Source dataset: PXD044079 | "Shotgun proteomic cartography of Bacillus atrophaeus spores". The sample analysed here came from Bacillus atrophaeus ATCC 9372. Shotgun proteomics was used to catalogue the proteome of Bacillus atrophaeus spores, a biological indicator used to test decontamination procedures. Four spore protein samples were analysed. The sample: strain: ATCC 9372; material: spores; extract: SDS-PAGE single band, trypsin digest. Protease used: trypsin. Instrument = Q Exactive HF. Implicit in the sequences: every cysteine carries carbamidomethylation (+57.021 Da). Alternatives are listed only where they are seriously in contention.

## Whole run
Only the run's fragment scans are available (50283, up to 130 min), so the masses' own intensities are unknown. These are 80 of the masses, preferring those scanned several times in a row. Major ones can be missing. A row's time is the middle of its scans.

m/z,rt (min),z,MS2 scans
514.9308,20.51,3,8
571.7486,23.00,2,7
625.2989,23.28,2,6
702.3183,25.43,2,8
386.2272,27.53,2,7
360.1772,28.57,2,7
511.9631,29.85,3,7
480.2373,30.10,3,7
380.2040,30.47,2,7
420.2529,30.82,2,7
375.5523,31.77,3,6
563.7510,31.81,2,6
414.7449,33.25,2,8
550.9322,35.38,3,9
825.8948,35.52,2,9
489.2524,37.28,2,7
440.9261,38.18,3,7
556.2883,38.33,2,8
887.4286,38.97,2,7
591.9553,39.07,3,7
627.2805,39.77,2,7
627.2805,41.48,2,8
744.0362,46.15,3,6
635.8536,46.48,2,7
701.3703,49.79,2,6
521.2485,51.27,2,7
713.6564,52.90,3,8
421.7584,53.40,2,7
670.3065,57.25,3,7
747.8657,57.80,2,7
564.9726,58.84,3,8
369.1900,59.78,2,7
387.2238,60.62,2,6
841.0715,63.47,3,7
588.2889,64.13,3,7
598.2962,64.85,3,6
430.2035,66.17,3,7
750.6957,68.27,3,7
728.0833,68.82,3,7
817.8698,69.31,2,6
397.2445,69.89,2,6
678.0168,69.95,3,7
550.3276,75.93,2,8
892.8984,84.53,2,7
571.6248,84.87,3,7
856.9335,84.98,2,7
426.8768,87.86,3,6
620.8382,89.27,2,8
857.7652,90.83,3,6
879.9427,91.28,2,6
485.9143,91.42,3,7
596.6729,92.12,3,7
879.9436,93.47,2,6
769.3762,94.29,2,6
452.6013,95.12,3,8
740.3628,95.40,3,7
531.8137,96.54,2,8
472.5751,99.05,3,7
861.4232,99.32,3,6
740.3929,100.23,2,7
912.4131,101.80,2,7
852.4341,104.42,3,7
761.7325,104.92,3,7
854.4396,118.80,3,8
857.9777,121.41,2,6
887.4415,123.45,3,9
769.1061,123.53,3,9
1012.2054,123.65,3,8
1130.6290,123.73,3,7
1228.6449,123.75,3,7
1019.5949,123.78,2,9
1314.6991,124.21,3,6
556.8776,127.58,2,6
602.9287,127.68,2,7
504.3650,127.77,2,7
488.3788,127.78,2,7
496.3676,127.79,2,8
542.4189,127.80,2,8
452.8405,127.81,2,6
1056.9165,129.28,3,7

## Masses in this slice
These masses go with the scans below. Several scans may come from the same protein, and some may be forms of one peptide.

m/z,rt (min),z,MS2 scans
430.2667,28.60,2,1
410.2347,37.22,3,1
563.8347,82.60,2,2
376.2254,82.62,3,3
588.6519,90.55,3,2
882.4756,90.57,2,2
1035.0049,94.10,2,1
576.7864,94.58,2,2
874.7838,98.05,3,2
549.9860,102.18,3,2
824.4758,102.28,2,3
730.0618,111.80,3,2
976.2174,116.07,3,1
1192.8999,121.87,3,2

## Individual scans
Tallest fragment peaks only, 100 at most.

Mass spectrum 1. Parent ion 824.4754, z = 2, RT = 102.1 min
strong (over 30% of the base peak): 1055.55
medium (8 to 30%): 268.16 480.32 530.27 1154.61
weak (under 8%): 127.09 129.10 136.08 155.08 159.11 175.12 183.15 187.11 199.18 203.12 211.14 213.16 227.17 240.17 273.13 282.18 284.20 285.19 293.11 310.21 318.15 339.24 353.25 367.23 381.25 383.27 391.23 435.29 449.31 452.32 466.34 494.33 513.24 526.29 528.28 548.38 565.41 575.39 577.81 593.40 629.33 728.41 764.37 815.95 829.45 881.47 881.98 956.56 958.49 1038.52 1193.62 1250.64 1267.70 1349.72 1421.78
Putative IDs:
  LLGPIVPETVVPNGSR - near certain, 99%
Protein: 2-methylcitrate dehydratase (prpD, A0ABM5LYS3)
Peak assignments: y10 (1055.55), int. LGP (268.16), y5 (530.27), y11 (1154.61), b6 (593.40), a6 (565.41), int. GPIV (367.23), int. PI-CO (183.15), int. PI (211.14), y10²⁺ (528.28), y8 (829.45), b4 (381.25), int. PIV (310.21), a4 (353.25), int. GP (155.08), y14 (1421.78), y6 (629.33), a2 (199.18), y7 (728.41), a5 (466.34), y9 (958.49), y11²⁺ (577.81), b5 (494.33), y10-NH3 (1038.52), y12 (1267.70), y1 (175.12), int. PETVV (526.29), int. IV (213.16), y5-NH3 (513.24), int. GP-CO (127.09), b2 (227.17), b3 (284.20), b6-H2O (575.39)

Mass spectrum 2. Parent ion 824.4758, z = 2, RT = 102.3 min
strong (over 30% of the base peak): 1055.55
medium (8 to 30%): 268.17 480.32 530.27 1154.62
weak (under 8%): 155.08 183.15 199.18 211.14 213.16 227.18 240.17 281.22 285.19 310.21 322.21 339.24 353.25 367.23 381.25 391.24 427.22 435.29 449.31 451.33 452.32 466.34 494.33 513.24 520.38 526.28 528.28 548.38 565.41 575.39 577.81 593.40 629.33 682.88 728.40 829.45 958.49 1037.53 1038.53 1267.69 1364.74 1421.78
The same precursor as scan 1 and at about the same time. The peaks in common include scan 1's y8, y9, y10, y10²⁺, y11, y11²⁺, y12 and y14.
Putative IDs:
  LLGPIVPETVVPNGSR - near certain, 99%
Protein: 2-methylcitrate dehydratase (prpD, A0ABM5LYS3)
Peak assignments: y10 (1055.55), int. LGP (268.17), y11 (1154.62), y5 (530.27), a6 (565.41), b6 (593.40), int. PI-CO (183.15), int. PI (211.14), int. GPIV (367.23), y8 (829.45), int. PIV (310.21), a4 (353.25), b4 (381.25), a5 (466.34), int. GP (155.08), b5 (494.33), y14 (1421.78), y10²⁺ (528.28), y6 (629.33), a2 (199.18), y10-NH3 (1038.53), y9 (958.49), y13 (1364.74), y12 (1267.69), y5-NH3 (513.24), y11²⁺ (577.81), int. IV (213.16), y7 (728.40), y13²⁺ (682.88), b2 (227.18), y10-H2O (1037.53), b6-H2O (575.39), int. PETVV (526.28), int. VPET (427.22)

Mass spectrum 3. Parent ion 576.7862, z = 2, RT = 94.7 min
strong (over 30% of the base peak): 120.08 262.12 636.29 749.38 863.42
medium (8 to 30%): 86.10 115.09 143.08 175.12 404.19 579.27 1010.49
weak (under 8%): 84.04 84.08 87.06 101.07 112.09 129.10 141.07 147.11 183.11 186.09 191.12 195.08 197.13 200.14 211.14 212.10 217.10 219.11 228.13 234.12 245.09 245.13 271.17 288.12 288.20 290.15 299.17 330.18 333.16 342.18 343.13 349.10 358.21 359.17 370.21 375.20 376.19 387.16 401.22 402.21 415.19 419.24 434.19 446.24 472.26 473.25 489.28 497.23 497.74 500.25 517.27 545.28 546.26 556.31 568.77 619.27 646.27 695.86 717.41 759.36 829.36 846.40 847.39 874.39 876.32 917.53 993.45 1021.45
Putative IDs:
  AAFNIGCMIR - near certain, 99%
Protein: 2-methylcitrate dehydratase (prpD, A0ABM5LYS3)
Peak assignments: y5 (636.29), Imm-F (120.08), y7 (863.42), y6 (749.38), int. FN (262.12), Imm-L/I (86.10), y1 (175.12), b2 (143.08), a2 (115.09), y8 (1010.49), y4 (579.27), b4 (404.19), y7-NH3 (846.40), b3 (290.15), int. NI-CO (200.14), y3 (419.24), int. AFN (333.16), int. FN-CO (234.12), b4-NH3 (387.16), b5 (517.27), y2 (288.20), y8-NH3 (993.45), int. AF-CO (191.12), int. GCM (349.10), int. AF (219.11), y5-NH3 (619.27), a5 (489.28), y3-NH3 (402.21), int. NI (228.13), Imm-N (87.06), int. AFNI (446.24), y8-NH3²⁺ (497.23), y2-NH3 (271.17), b5-NH3 (500.25), a4 (376.19), Imm-R-NH3 (112.09)

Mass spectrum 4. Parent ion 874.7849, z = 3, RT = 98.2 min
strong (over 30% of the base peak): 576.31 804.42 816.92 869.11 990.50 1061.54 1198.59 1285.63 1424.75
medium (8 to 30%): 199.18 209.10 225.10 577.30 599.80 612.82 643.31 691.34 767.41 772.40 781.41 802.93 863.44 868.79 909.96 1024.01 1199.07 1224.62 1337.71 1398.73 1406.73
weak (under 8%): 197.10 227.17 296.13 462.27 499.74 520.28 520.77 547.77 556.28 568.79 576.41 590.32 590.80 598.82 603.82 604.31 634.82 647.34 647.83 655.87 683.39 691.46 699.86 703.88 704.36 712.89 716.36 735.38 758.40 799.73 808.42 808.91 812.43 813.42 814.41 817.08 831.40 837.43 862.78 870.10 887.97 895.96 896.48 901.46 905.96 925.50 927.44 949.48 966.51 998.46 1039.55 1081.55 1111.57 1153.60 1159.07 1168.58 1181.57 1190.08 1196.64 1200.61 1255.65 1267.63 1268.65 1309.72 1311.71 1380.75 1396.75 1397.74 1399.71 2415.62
Putative IDs:
  LLGGGREEINNALSHAWIDNSSLR - near certain, 99%
Protein: 2-methylcitrate dehydratase (prpD, A0ABM5LYS3)
Peak assignments: y8 (990.50), y9 (1061.54), b16²⁺ (816.92), b14 (1424.75), y11 (1285.63), y10 (1198.59), precursor-NH3³⁺ (869.11), y5 (576.31), y7 (804.42), b13 (1337.71), y10²⁺ (599.80), y6 (691.34), b15²⁺ (781.41), b12²⁺ (612.82), b12 (1224.62), b15-H2O²⁺ (772.40), precursor-H2O³⁺ (868.79), b11²⁺ (577.30), y11²⁺ (643.31), a2 (199.18), b19²⁺ (1024.01), b14-H2O (1406.73), b17²⁺ (909.96), int. SH (225.10), int. HA (209.10), y12 (1398.73), b2 (227.17), int. SHA (296.13), b9 (925.50), a13 (1309.72), b11 (1153.60), b12-NH3²⁺ (604.31), b8 (812.43), b10 (1039.55), b18²⁺ (966.51), b14-NH3²⁺ (704.36), int. SH-CO (197.10), b11-NH3²⁺ (568.79), y22-NH3²⁺ (1190.08), y12²⁺ (699.86), a14 (1396.75), y10-NH3 (1181.57), y10-H2O²⁺ (590.80), b14-H2O²⁺ (703.88), b22-H2O²⁺ (1159.07), y11-H2O (1267.63), b14²⁺ (712.89), y13²⁺ (735.38), b10²⁺ (520.28), y4 (462.27), b12-H2O²⁺ (603.82), a12 (1196.64), b17-NH3²⁺ (901.46), b16-NH3²⁺ (808.42), y16²⁺ (905.96), b7 (683.39)

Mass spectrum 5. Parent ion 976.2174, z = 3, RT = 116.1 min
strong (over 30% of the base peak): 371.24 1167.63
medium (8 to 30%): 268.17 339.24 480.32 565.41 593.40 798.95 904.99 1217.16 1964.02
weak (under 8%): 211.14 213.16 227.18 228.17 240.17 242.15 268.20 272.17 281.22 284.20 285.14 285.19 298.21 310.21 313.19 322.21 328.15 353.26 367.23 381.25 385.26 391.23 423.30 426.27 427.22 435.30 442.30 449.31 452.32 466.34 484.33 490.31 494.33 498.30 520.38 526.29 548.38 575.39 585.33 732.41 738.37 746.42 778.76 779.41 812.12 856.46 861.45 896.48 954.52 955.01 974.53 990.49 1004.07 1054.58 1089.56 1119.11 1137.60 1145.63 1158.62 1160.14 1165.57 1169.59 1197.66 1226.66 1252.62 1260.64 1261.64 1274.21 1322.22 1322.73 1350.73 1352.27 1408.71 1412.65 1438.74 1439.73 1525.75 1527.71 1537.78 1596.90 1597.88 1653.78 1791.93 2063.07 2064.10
Compared with scan 2, the neutral mass is about 1278.69 Da heavier. Recurring here: that scan's b2, b4, b5 and b6. Moved by the same mass, divided by the ion's charge: that scan's y10²⁺ to 1167.63 (y22²⁺ here), y11²⁺ to 1217.16 (y23²⁺ here), y13²⁺ to 1322.22 (y25²⁺ here).
Putative IDs:
  LLGPIVPETVVPN[Deamidated]GSRVPGTPFVLDPVR - near certain, 98%
Protein: 2-methylcitrate dehydratase (prpD, A0ABM5LYS3)
Peak assignments: y22²⁺ (1167.63), y3 (371.24), y15²⁺ (798.95), y17²⁺ (904.99), int. LGP (268.17), b6 (593.40), y23²⁺ (1217.16), a6 (565.41), int. GPIV (367.23), int. PI (211.14), y20²⁺ (1054.58), int. PIV (310.21), b5 (494.33), b4 (381.25), y26²⁺ (1350.73), a5 (466.34), int. PETVV (526.29), y25²⁺ 13C (1322.73), y18²⁺ (954.52), y16²⁺ (856.46), b2 (227.18), y22-H2O²⁺ (1158.62), y11 (1197.66), b6-H2O (575.39), y15 (1596.90), y21²⁺ (1119.11), y17-NH3 (1791.93), y19²⁺ (1004.07), b3 (284.20), int. VPET (427.22), int. IV (213.16), y17-NH3²⁺ (896.48), int. PET (328.15), y25²⁺ (1322.22)

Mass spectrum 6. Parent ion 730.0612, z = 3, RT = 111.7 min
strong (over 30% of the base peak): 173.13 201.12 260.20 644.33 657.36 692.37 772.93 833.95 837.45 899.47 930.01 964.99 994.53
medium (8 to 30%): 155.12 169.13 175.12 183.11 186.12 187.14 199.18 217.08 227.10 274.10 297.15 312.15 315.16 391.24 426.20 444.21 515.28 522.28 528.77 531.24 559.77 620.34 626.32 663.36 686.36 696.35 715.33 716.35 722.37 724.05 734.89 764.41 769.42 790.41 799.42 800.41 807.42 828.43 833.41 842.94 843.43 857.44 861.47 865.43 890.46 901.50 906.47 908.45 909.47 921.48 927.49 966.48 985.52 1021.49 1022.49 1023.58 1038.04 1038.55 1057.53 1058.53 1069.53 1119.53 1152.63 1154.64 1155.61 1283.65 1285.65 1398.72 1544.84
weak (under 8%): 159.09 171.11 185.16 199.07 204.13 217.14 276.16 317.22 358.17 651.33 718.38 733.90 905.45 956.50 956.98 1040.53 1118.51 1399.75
Putative IDs:
  LSEGKEPLTVRDVLEMMIK - near certain, 99%
Protein: 2-methylcitrate dehydratase (prpD, A0ABM5LYS3)
Peak assignments: y13²⁺ (772.93), y18³⁺ (692.37), y16²⁺ (930.01), y14²⁺ (837.45), b15²⁺ (833.95), b16²⁺ (899.47), y17²⁺ (994.53), y2 (260.20), a2 (173.13), b17²⁺ (964.99), b6 (644.33), b2 (201.12), int. GK (186.12), y4 (522.28), b3-H2O (312.15), b2-H2O (183.11), y16³⁺ (620.34), precursor-H2O³⁺ (724.05), b6-H2O (626.32), b12²⁺ (663.36), y15²⁺ (901.50), y3 (391.24), y18²⁺ (1038.04), int. EGK (315.16), int. EGK-H2O (297.15), b16-H2O²⁺ (890.46), b5 (515.28), y17-H2O²⁺ (985.52), int. EP (227.10), int. SE (217.08), int. EGKE (444.21), y6 (764.41), int. SEG (274.10), b14²⁺ (769.42), y13 (1544.84), int. SE-H2O (199.07), y5 (651.33)

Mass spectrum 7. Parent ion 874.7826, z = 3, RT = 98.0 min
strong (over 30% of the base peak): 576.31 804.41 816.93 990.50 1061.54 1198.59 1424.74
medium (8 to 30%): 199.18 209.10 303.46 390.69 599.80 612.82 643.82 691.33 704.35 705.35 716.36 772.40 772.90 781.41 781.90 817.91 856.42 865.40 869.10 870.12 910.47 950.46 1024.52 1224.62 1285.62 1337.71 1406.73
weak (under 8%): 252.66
Same precursor as scan 4 and at about the same time. The peaks in common include scan 4's y5, y6, y7, y8, y9, y10, y10²⁺ and y11.
Putative IDs:
  LLGGGREEINNALSHAWIDNSSLR - very likely, 90%
Protein: 2-methylcitrate dehydratase (prpD, A0ABM5LYS3)
Peak assignments: y8 (990.50), y9 (1061.54), b16²⁺ (816.93), y5 (576.31), y7 (804.41), y10 (1198.59), b14 (1424.74), y11 (1285.62), y6 (691.33), b13 (1337.71), y10²⁺ (599.80), b12²⁺ (612.82), b15-NH3²⁺ (772.90), b14-H2O (1406.73), a2 (199.18), precursor-NH3³⁺ (869.10), b15²⁺ 13C (781.90), b15-H2O²⁺ (772.40), b15²⁺ (781.41), b12 (1224.62), int. HA (209.10)

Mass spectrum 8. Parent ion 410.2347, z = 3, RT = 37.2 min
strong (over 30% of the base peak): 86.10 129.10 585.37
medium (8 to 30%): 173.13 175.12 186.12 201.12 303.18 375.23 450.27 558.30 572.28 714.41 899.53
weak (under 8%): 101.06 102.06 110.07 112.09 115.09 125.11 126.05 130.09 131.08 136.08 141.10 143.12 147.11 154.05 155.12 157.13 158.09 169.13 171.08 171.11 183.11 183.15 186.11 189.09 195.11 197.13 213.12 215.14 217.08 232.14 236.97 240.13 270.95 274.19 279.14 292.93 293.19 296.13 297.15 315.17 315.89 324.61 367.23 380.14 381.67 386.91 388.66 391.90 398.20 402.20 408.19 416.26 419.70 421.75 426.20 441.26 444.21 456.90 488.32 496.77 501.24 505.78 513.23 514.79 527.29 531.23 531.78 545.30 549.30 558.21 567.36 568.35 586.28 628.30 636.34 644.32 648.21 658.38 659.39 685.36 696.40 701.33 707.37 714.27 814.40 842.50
Against scan 6, this peptide measures about 959.48 Da lighter. Shared peaks include that scan's b2 and b6. Moved by the same mass, divided by the ion's charge: that scan's y13 to 585.37 (y5 here), y13²⁺ to 293.19 (y5²⁺ here), y15²⁺ to 421.75 (y7²⁺ here), y16²⁺ to 450.27 (y8²⁺ here), y17²⁺ to 514.79 (y9²⁺ here).
Putative IDs:
  LSEGKEPLTVR - near certain, 99%
Protein: 2-methylcitrate dehydratase (prpD, A0ABM5LYS3)
Peak assignments: Imm-L/I (86.10), y5 (585.37), y6 (714.41), int. GK (186.12), y3 (375.23), y10²⁺ (558.30), a2 (173.13), y1 (175.12), y8²⁺ (450.27), y8 (899.53), b2 (201.12), int. SE-CO (189.09), int. EGK-H2O (297.15), y9-H2O²⁺ (505.78), int. EGK (315.17), int. SE (217.08), Imm-E (102.06), y4 (488.32), y2 (274.19), y6-H2O (696.40), y5²⁺ (293.19), int. EGKE (444.21), y10-H2O²⁺ (549.30), b2-H2O (183.11), y7 (842.50), y9²⁺ (514.79), y8-H2O²⁺ (441.26), y1-NH3 (158.09), int. LT-H2O (197.13), y5-H2O (567.36), int. SEGK (402.20), int. LT (215.14), b6 (644.32), y7²⁺ (421.75), Imm-R-NH3 (112.09)
Apparently also in the isolation window: SRQEALEIAGR [z=3] - y2 (232.14), y3 (303.18), y4 (416.26), b4 (501.24), y5 (545.30), b5 (572.28), b6 (685.36), b7 (814.40)

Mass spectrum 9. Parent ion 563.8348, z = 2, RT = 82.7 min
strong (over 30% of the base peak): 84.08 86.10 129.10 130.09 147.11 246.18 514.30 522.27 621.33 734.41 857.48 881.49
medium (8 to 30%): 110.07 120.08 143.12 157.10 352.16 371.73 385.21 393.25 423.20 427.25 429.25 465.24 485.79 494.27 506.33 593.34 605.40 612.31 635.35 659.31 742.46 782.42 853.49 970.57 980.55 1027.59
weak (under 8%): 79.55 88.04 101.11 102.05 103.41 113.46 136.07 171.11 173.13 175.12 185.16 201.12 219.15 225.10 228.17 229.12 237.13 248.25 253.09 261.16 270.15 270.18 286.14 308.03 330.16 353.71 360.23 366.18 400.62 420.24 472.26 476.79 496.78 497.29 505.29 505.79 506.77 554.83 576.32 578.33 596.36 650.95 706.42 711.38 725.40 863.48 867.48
Putative IDs:
  VGLDHVLFVK - near certain, 99%
Protein: 2-methylcitrate dehydratase (prpD, A0ABM5LYS3)
Peak assignments: y1 (147.11), y9²⁺ (514.30), Imm-L/I (86.10), a2 (129.10), b8 (881.49), y1-NH3 (130.09), Imm-K-NH3 (84.08), y2 (246.18), b6 (621.33), y7 (857.48), b5 (522.27), b7 (734.41), y4 (506.33), y8²⁺ (485.79), y6 (742.46), Imm-F (120.08), y5 (605.40), y3 (393.25), y7²⁺ (429.25), y6²⁺ (371.73), y9 (1027.59), b2 (157.10), b9 (980.55), a5 (494.27), a6 (593.34), Imm-H (110.07), int. DHV (352.16), y8 (970.57), a8 (853.49), int. GLDH (423.20), int. LDHV (465.24), b4 (385.21), int. GL-CO (143.12), int. HVLF (497.29), int. LF (261.16), b3 (270.18), int. HV (237.13), y8-H2O²⁺ (476.79), int. DH (253.09), int. GL (171.11), b8-H2O (863.48), int. VLF (360.23), int. LD-CO (201.12), int. GLD (286.14), precursor-H2O²⁺ (554.83), int. LD (229.12), y2-H2O (228.17), int. LDH (366.18), y9-H2O²⁺ 13C (505.79), Imm-D (88.04), y7-H2O²⁺ (420.24), int. DH-CO (225.10), y9-H2O²⁺ (505.29), Imm-K (101.11)

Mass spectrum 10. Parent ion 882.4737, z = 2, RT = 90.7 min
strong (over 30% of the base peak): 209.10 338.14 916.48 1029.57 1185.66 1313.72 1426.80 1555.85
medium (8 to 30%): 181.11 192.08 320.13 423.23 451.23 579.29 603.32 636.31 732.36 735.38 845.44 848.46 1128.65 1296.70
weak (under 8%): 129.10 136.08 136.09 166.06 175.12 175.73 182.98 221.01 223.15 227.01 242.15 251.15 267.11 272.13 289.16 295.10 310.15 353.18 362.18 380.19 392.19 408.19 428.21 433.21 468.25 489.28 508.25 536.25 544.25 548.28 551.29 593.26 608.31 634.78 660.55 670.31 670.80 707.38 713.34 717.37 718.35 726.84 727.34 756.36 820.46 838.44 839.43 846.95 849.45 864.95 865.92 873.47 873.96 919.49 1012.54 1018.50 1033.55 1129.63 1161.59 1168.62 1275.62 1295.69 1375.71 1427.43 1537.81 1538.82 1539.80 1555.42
Putative IDs:
  AHEIQGVLALENSLNR - near certain, 99%
Protein: 2-methylcitrate dehydratase (prpD, A0ABM5LYS3)
Peak assignments: b3 (338.14), b2 (209.10), y11 (1185.66), y12 (1313.72), y9 (1029.57), y13 (1426.80), y14 (1555.85), y8 (916.48), b4 (451.23), b7 (735.38), y7 (845.44), y12-NH3 (1296.70), b5 (579.29), b8 (848.46), y5 (603.32), y6 (732.36), b3-H2O (320.13), b6 (636.31), a2 (181.11), a4 (423.23), y15²⁺ (846.95), b9 (919.49), y1 (175.12), y14-NH3 (1538.82), a7 (707.38), int. HE (267.11), b7-NH3 (718.35), precursor-NH3²⁺ (873.96), precursor-H2O²⁺ (873.47), int. HEI (380.19), y4 (489.28), y2 (289.16), y9-NH3 (1012.54), int. HEIQ (508.25), y15-NH3²⁺ (838.44), a5 (551.29), b4-H2O (433.21), int. HEI-H2O (362.18), b7-H2O (717.37), a3 (310.15), a6 (608.31), int. EIQG (428.21), y2-NH3 (272.13), int. IQ (242.15), a8 (820.46)

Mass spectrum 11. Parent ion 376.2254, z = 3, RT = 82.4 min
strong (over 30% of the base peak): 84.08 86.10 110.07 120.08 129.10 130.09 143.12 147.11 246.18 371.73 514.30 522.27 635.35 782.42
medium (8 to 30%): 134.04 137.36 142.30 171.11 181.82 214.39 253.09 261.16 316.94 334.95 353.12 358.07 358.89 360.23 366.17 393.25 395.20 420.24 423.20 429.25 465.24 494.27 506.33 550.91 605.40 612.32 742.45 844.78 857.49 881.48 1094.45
Same neutral mass as scan 9, in a different charge state and at about the same time. The peaks in common include scan 9's y3, y4, y5, y6, y6²⁺, y7, y7²⁺ and y9²⁺.
Putative IDs:
  VGLDHVLFVK - near certain, 99%
Protein: 2-methylcitrate dehydratase (prpD, A0ABM5LYS3)
Peak assignments: y1 (147.11), Imm-L/I (86.10), y1-NH3 (130.09), a2 (129.10), int. GL-CO (143.12), y9²⁺ (514.30), Imm-K-NH3 (84.08), b5 (522.27), y6²⁺ (371.73), Imm-F (120.08), Imm-H (110.07), y2 (246.18), y3 (393.25), int. DH (253.09), y5 (605.40), y4 (506.33), int. GLDH (423.20), y6 (742.45), int. GL (171.11), int. LDHV (465.24), a5 (494.27), y7 (857.49), y7²⁺ (429.25), b8 (881.48), int. LF (261.16), int. VLF (360.23), y7-H2O²⁺ (420.24)

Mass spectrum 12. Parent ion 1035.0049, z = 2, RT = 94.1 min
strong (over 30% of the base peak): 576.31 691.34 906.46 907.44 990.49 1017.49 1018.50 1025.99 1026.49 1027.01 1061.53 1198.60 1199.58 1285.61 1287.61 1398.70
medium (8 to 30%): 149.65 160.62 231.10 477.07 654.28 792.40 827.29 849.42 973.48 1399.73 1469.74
Relative to scan 7, this peptide measures about 553.33 Da lighter. Shared peaks include that scan's y5, y6, y8, y9, y10 and y11.
Putative IDs:
  EEINNALSHAWIDNSSLR - near certain, 99%
Protein: 2-methylcitrate dehydratase (prpD, A0ABM5LYS3)
Peak assignments: y5 (576.31), y9 (1061.53), y8 (990.49), y11 (1285.61), y10 (1198.60), precursor-NH3²⁺ (1026.49), y12 (1398.70), y6 (691.34), precursor-H2O²⁺ (1025.99), y14²⁺ (792.40), b6-NH3 (654.28), y8-NH3 (973.48), y15²⁺ (849.42), y13 (1469.74), a2 (231.10)

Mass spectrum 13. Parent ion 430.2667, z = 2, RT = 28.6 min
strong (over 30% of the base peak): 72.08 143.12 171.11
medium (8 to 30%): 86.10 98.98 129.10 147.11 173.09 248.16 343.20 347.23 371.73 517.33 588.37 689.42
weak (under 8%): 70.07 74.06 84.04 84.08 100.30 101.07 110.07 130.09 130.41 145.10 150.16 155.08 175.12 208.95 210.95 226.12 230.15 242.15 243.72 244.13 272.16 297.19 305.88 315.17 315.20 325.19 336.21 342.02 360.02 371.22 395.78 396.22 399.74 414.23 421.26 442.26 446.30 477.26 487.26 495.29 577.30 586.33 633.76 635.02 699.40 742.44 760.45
Putative IDs:
  VATAAVVTK - near certain, 99%
Protein: 2-methylcitrate dehydratase (prpD, A0ABM5LYS3)
Peak assignments: Imm-V (72.08), a2 (143.12), b2 (171.11), y8-H2O²⁺ (371.73), y5 (517.33), y2 (248.16), y7 (689.42), y3 (347.23), b4 (343.20), y6 (588.37), y1-H2O (129.10), y1 (147.11), int. AT (173.09), int. ATA (244.13), Imm-K-NH3 (84.08), y4 (446.30), Imm-T (74.06), int. AT-CO (145.10), y8 (760.45), precursor-H2O²⁺ (421.26), b6-H2O (495.29), b5-H2O (396.22), y7-H2O²⁺ (336.21), b4-H2O (325.19), a4 (315.20), b3 (272.16), int. AAV (242.15), int. ATAA (315.17), y1-NH3 (130.09), int. AT-H2O (155.08), y2-H2O (230.15), int. ATA-H2O (226.12), b5 (414.23), y8-H2O (742.44)

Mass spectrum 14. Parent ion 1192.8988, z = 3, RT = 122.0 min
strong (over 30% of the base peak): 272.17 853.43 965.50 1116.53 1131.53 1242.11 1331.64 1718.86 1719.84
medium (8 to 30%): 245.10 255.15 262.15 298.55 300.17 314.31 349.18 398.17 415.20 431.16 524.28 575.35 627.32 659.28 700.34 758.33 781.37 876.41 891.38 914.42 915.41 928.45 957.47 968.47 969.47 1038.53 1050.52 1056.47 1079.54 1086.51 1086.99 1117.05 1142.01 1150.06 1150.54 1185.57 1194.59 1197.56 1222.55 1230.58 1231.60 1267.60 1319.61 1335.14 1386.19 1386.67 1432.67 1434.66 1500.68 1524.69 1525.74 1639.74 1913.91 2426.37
Putative IDs:
  WLDYNDTWLAAEWGHPSDNLGGILAAADYVSR - very likely, 90%
Protein: 2-methylcitrate dehydratase (prpD, A0ABM5LYS3)
Peak assignments: y17 (1718.86), y9 (965.50), y24²⁺ (1242.11), a2 (272.17), y4 (524.28), y23²⁺ (1185.57), y25²⁺ (1335.14), y27-NH3²⁺ (1434.66), b3 (415.20), y22²⁺ (1150.06), y2 (262.15), b2 (300.17), y7 (781.37), y18²⁺ (928.45)

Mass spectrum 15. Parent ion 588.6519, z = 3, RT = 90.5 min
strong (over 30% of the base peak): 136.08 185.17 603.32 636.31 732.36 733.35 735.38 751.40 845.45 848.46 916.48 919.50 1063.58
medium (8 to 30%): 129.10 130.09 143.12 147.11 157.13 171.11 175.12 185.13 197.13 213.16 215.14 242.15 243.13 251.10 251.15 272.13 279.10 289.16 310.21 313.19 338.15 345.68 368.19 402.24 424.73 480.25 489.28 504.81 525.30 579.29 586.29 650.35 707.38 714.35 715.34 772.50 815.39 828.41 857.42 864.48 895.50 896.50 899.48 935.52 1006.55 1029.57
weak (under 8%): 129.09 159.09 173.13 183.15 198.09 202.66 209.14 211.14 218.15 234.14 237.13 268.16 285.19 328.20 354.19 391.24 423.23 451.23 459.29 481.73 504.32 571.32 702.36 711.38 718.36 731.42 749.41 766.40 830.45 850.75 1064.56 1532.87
The same neutral mass as scan 10, at another charge and at about the same time. The peaks in common include scan 10's y1, y2, y4, y5, y6, y7, y8 and y9.
Putative IDs:
  AHEIQGVLALENSLNR - near certain, 99%
Protein: 2-methylcitrate dehydratase (prpD, A0ABM5LYS3)
Peak assignments: y6 (732.36), b7 (735.38), y5 (603.32), y7 (845.45), b6 (636.31), y8 (916.48), b9 (919.50), b8 (848.46), int. VL-CO (185.17), y1 (175.12), int. IQ (242.15), y9 (1029.57), int. LA-CO (157.13), y6-NH3 (715.34), y4 (489.28), b7²⁺ (368.19), y5-NH3 (586.29), int. VL (213.16), b3 (338.15), int. EI-CO (215.14), y6-H2O (714.35), y2 (289.16), a7 (707.38), int. LA (185.13), b8²⁺ (424.73), y7-NH3 (828.41), b5 (579.29), y3 (402.24), int. EI (243.13), y2-NH3 (272.13), y7²⁺ (423.23), b7-NH3 (718.36), b4 (451.23), b8-H2O (830.45)

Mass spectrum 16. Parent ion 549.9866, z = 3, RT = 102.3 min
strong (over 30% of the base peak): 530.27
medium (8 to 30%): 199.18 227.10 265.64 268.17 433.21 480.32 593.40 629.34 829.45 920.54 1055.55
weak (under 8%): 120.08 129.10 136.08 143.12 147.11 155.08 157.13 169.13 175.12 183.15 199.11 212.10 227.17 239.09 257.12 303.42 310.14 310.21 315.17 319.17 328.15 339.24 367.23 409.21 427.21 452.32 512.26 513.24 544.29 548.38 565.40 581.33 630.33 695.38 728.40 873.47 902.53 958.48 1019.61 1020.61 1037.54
Same neutral mass as scan 2, at another charge and at about the same time. Shared peaks include scan 2's b2, b6, y5, y6, y7, y8 and y10.
Putative IDs:
  LLGPIVPETVVPNGSR - near certain, 99%
Protein: 2-methylcitrate dehydratase (prpD, A0ABM5LYS3)
Peak assignments: y5 (530.27), y6 (629.34), y5²⁺ (265.64), a2 (199.18), b6 (593.40), y10 (1055.55), y8 (829.45), y4 (433.21), int. LGP (268.17), b9 (920.54), int. PE (227.10), b9-H2O (902.53), y1 (175.12), y5-NH3 (513.24), y7 (728.40), b2 (227.17), int. GPIV (367.23), int. PET-H2O (310.14), y5-H2O (512.26), y6²⁺ (315.17), int. PN (212.10), int. PET (328.15), a6 (565.40), y3 (319.17), int. GP (155.08), int. PE-CO (199.11), int. PIV (310.21), b10 13C (1020.61), b10 (1019.61), y10-H2O (1037.54), y5-NH3²⁺ (257.12)

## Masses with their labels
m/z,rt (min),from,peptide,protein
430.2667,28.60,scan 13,VATAAVVTK,prpD
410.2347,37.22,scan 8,LSEGKEPLTVR,prpD
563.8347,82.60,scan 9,VGLDHVLFVK,prpD
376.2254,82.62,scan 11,VGLDHVLFVK,prpD
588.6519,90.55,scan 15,AHEIQGVLALENSLNR,prpD
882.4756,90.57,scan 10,AHEIQGVLALENSLNR,prpD
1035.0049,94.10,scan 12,EEINNALSHAWIDNSSLR,prpD
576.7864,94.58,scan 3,AAFNIGCMIR,prpD
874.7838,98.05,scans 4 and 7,LLGGGREEINNALSHAWIDNSSLR,prpD
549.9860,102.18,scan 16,LLGPIVPETVVPNGSR,prpD
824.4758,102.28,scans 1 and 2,LLGPIVPETVVPNGSR,prpD
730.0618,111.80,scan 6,LSEGKEPLTVRDVLEMMIK,prpD
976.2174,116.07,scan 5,LLGPIVPETVVPN[Deamidated]GSRVPGTPFVLDPVR,prpD
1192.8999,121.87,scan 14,WLDYNDTWLAAEWGHPSDNLGGILAAADYVSR,prpD

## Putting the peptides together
- Scans 1, 2, 3, 4, 5, 6, 7, 8, 9, 10, 11, 12, 13, 14, 15 and 16: 11 peptides of 2-methylcitrate dehydratase (prpD, A0ABM5LYS3). These scans cover residues 58-127 and 130-207 of its 477 residues.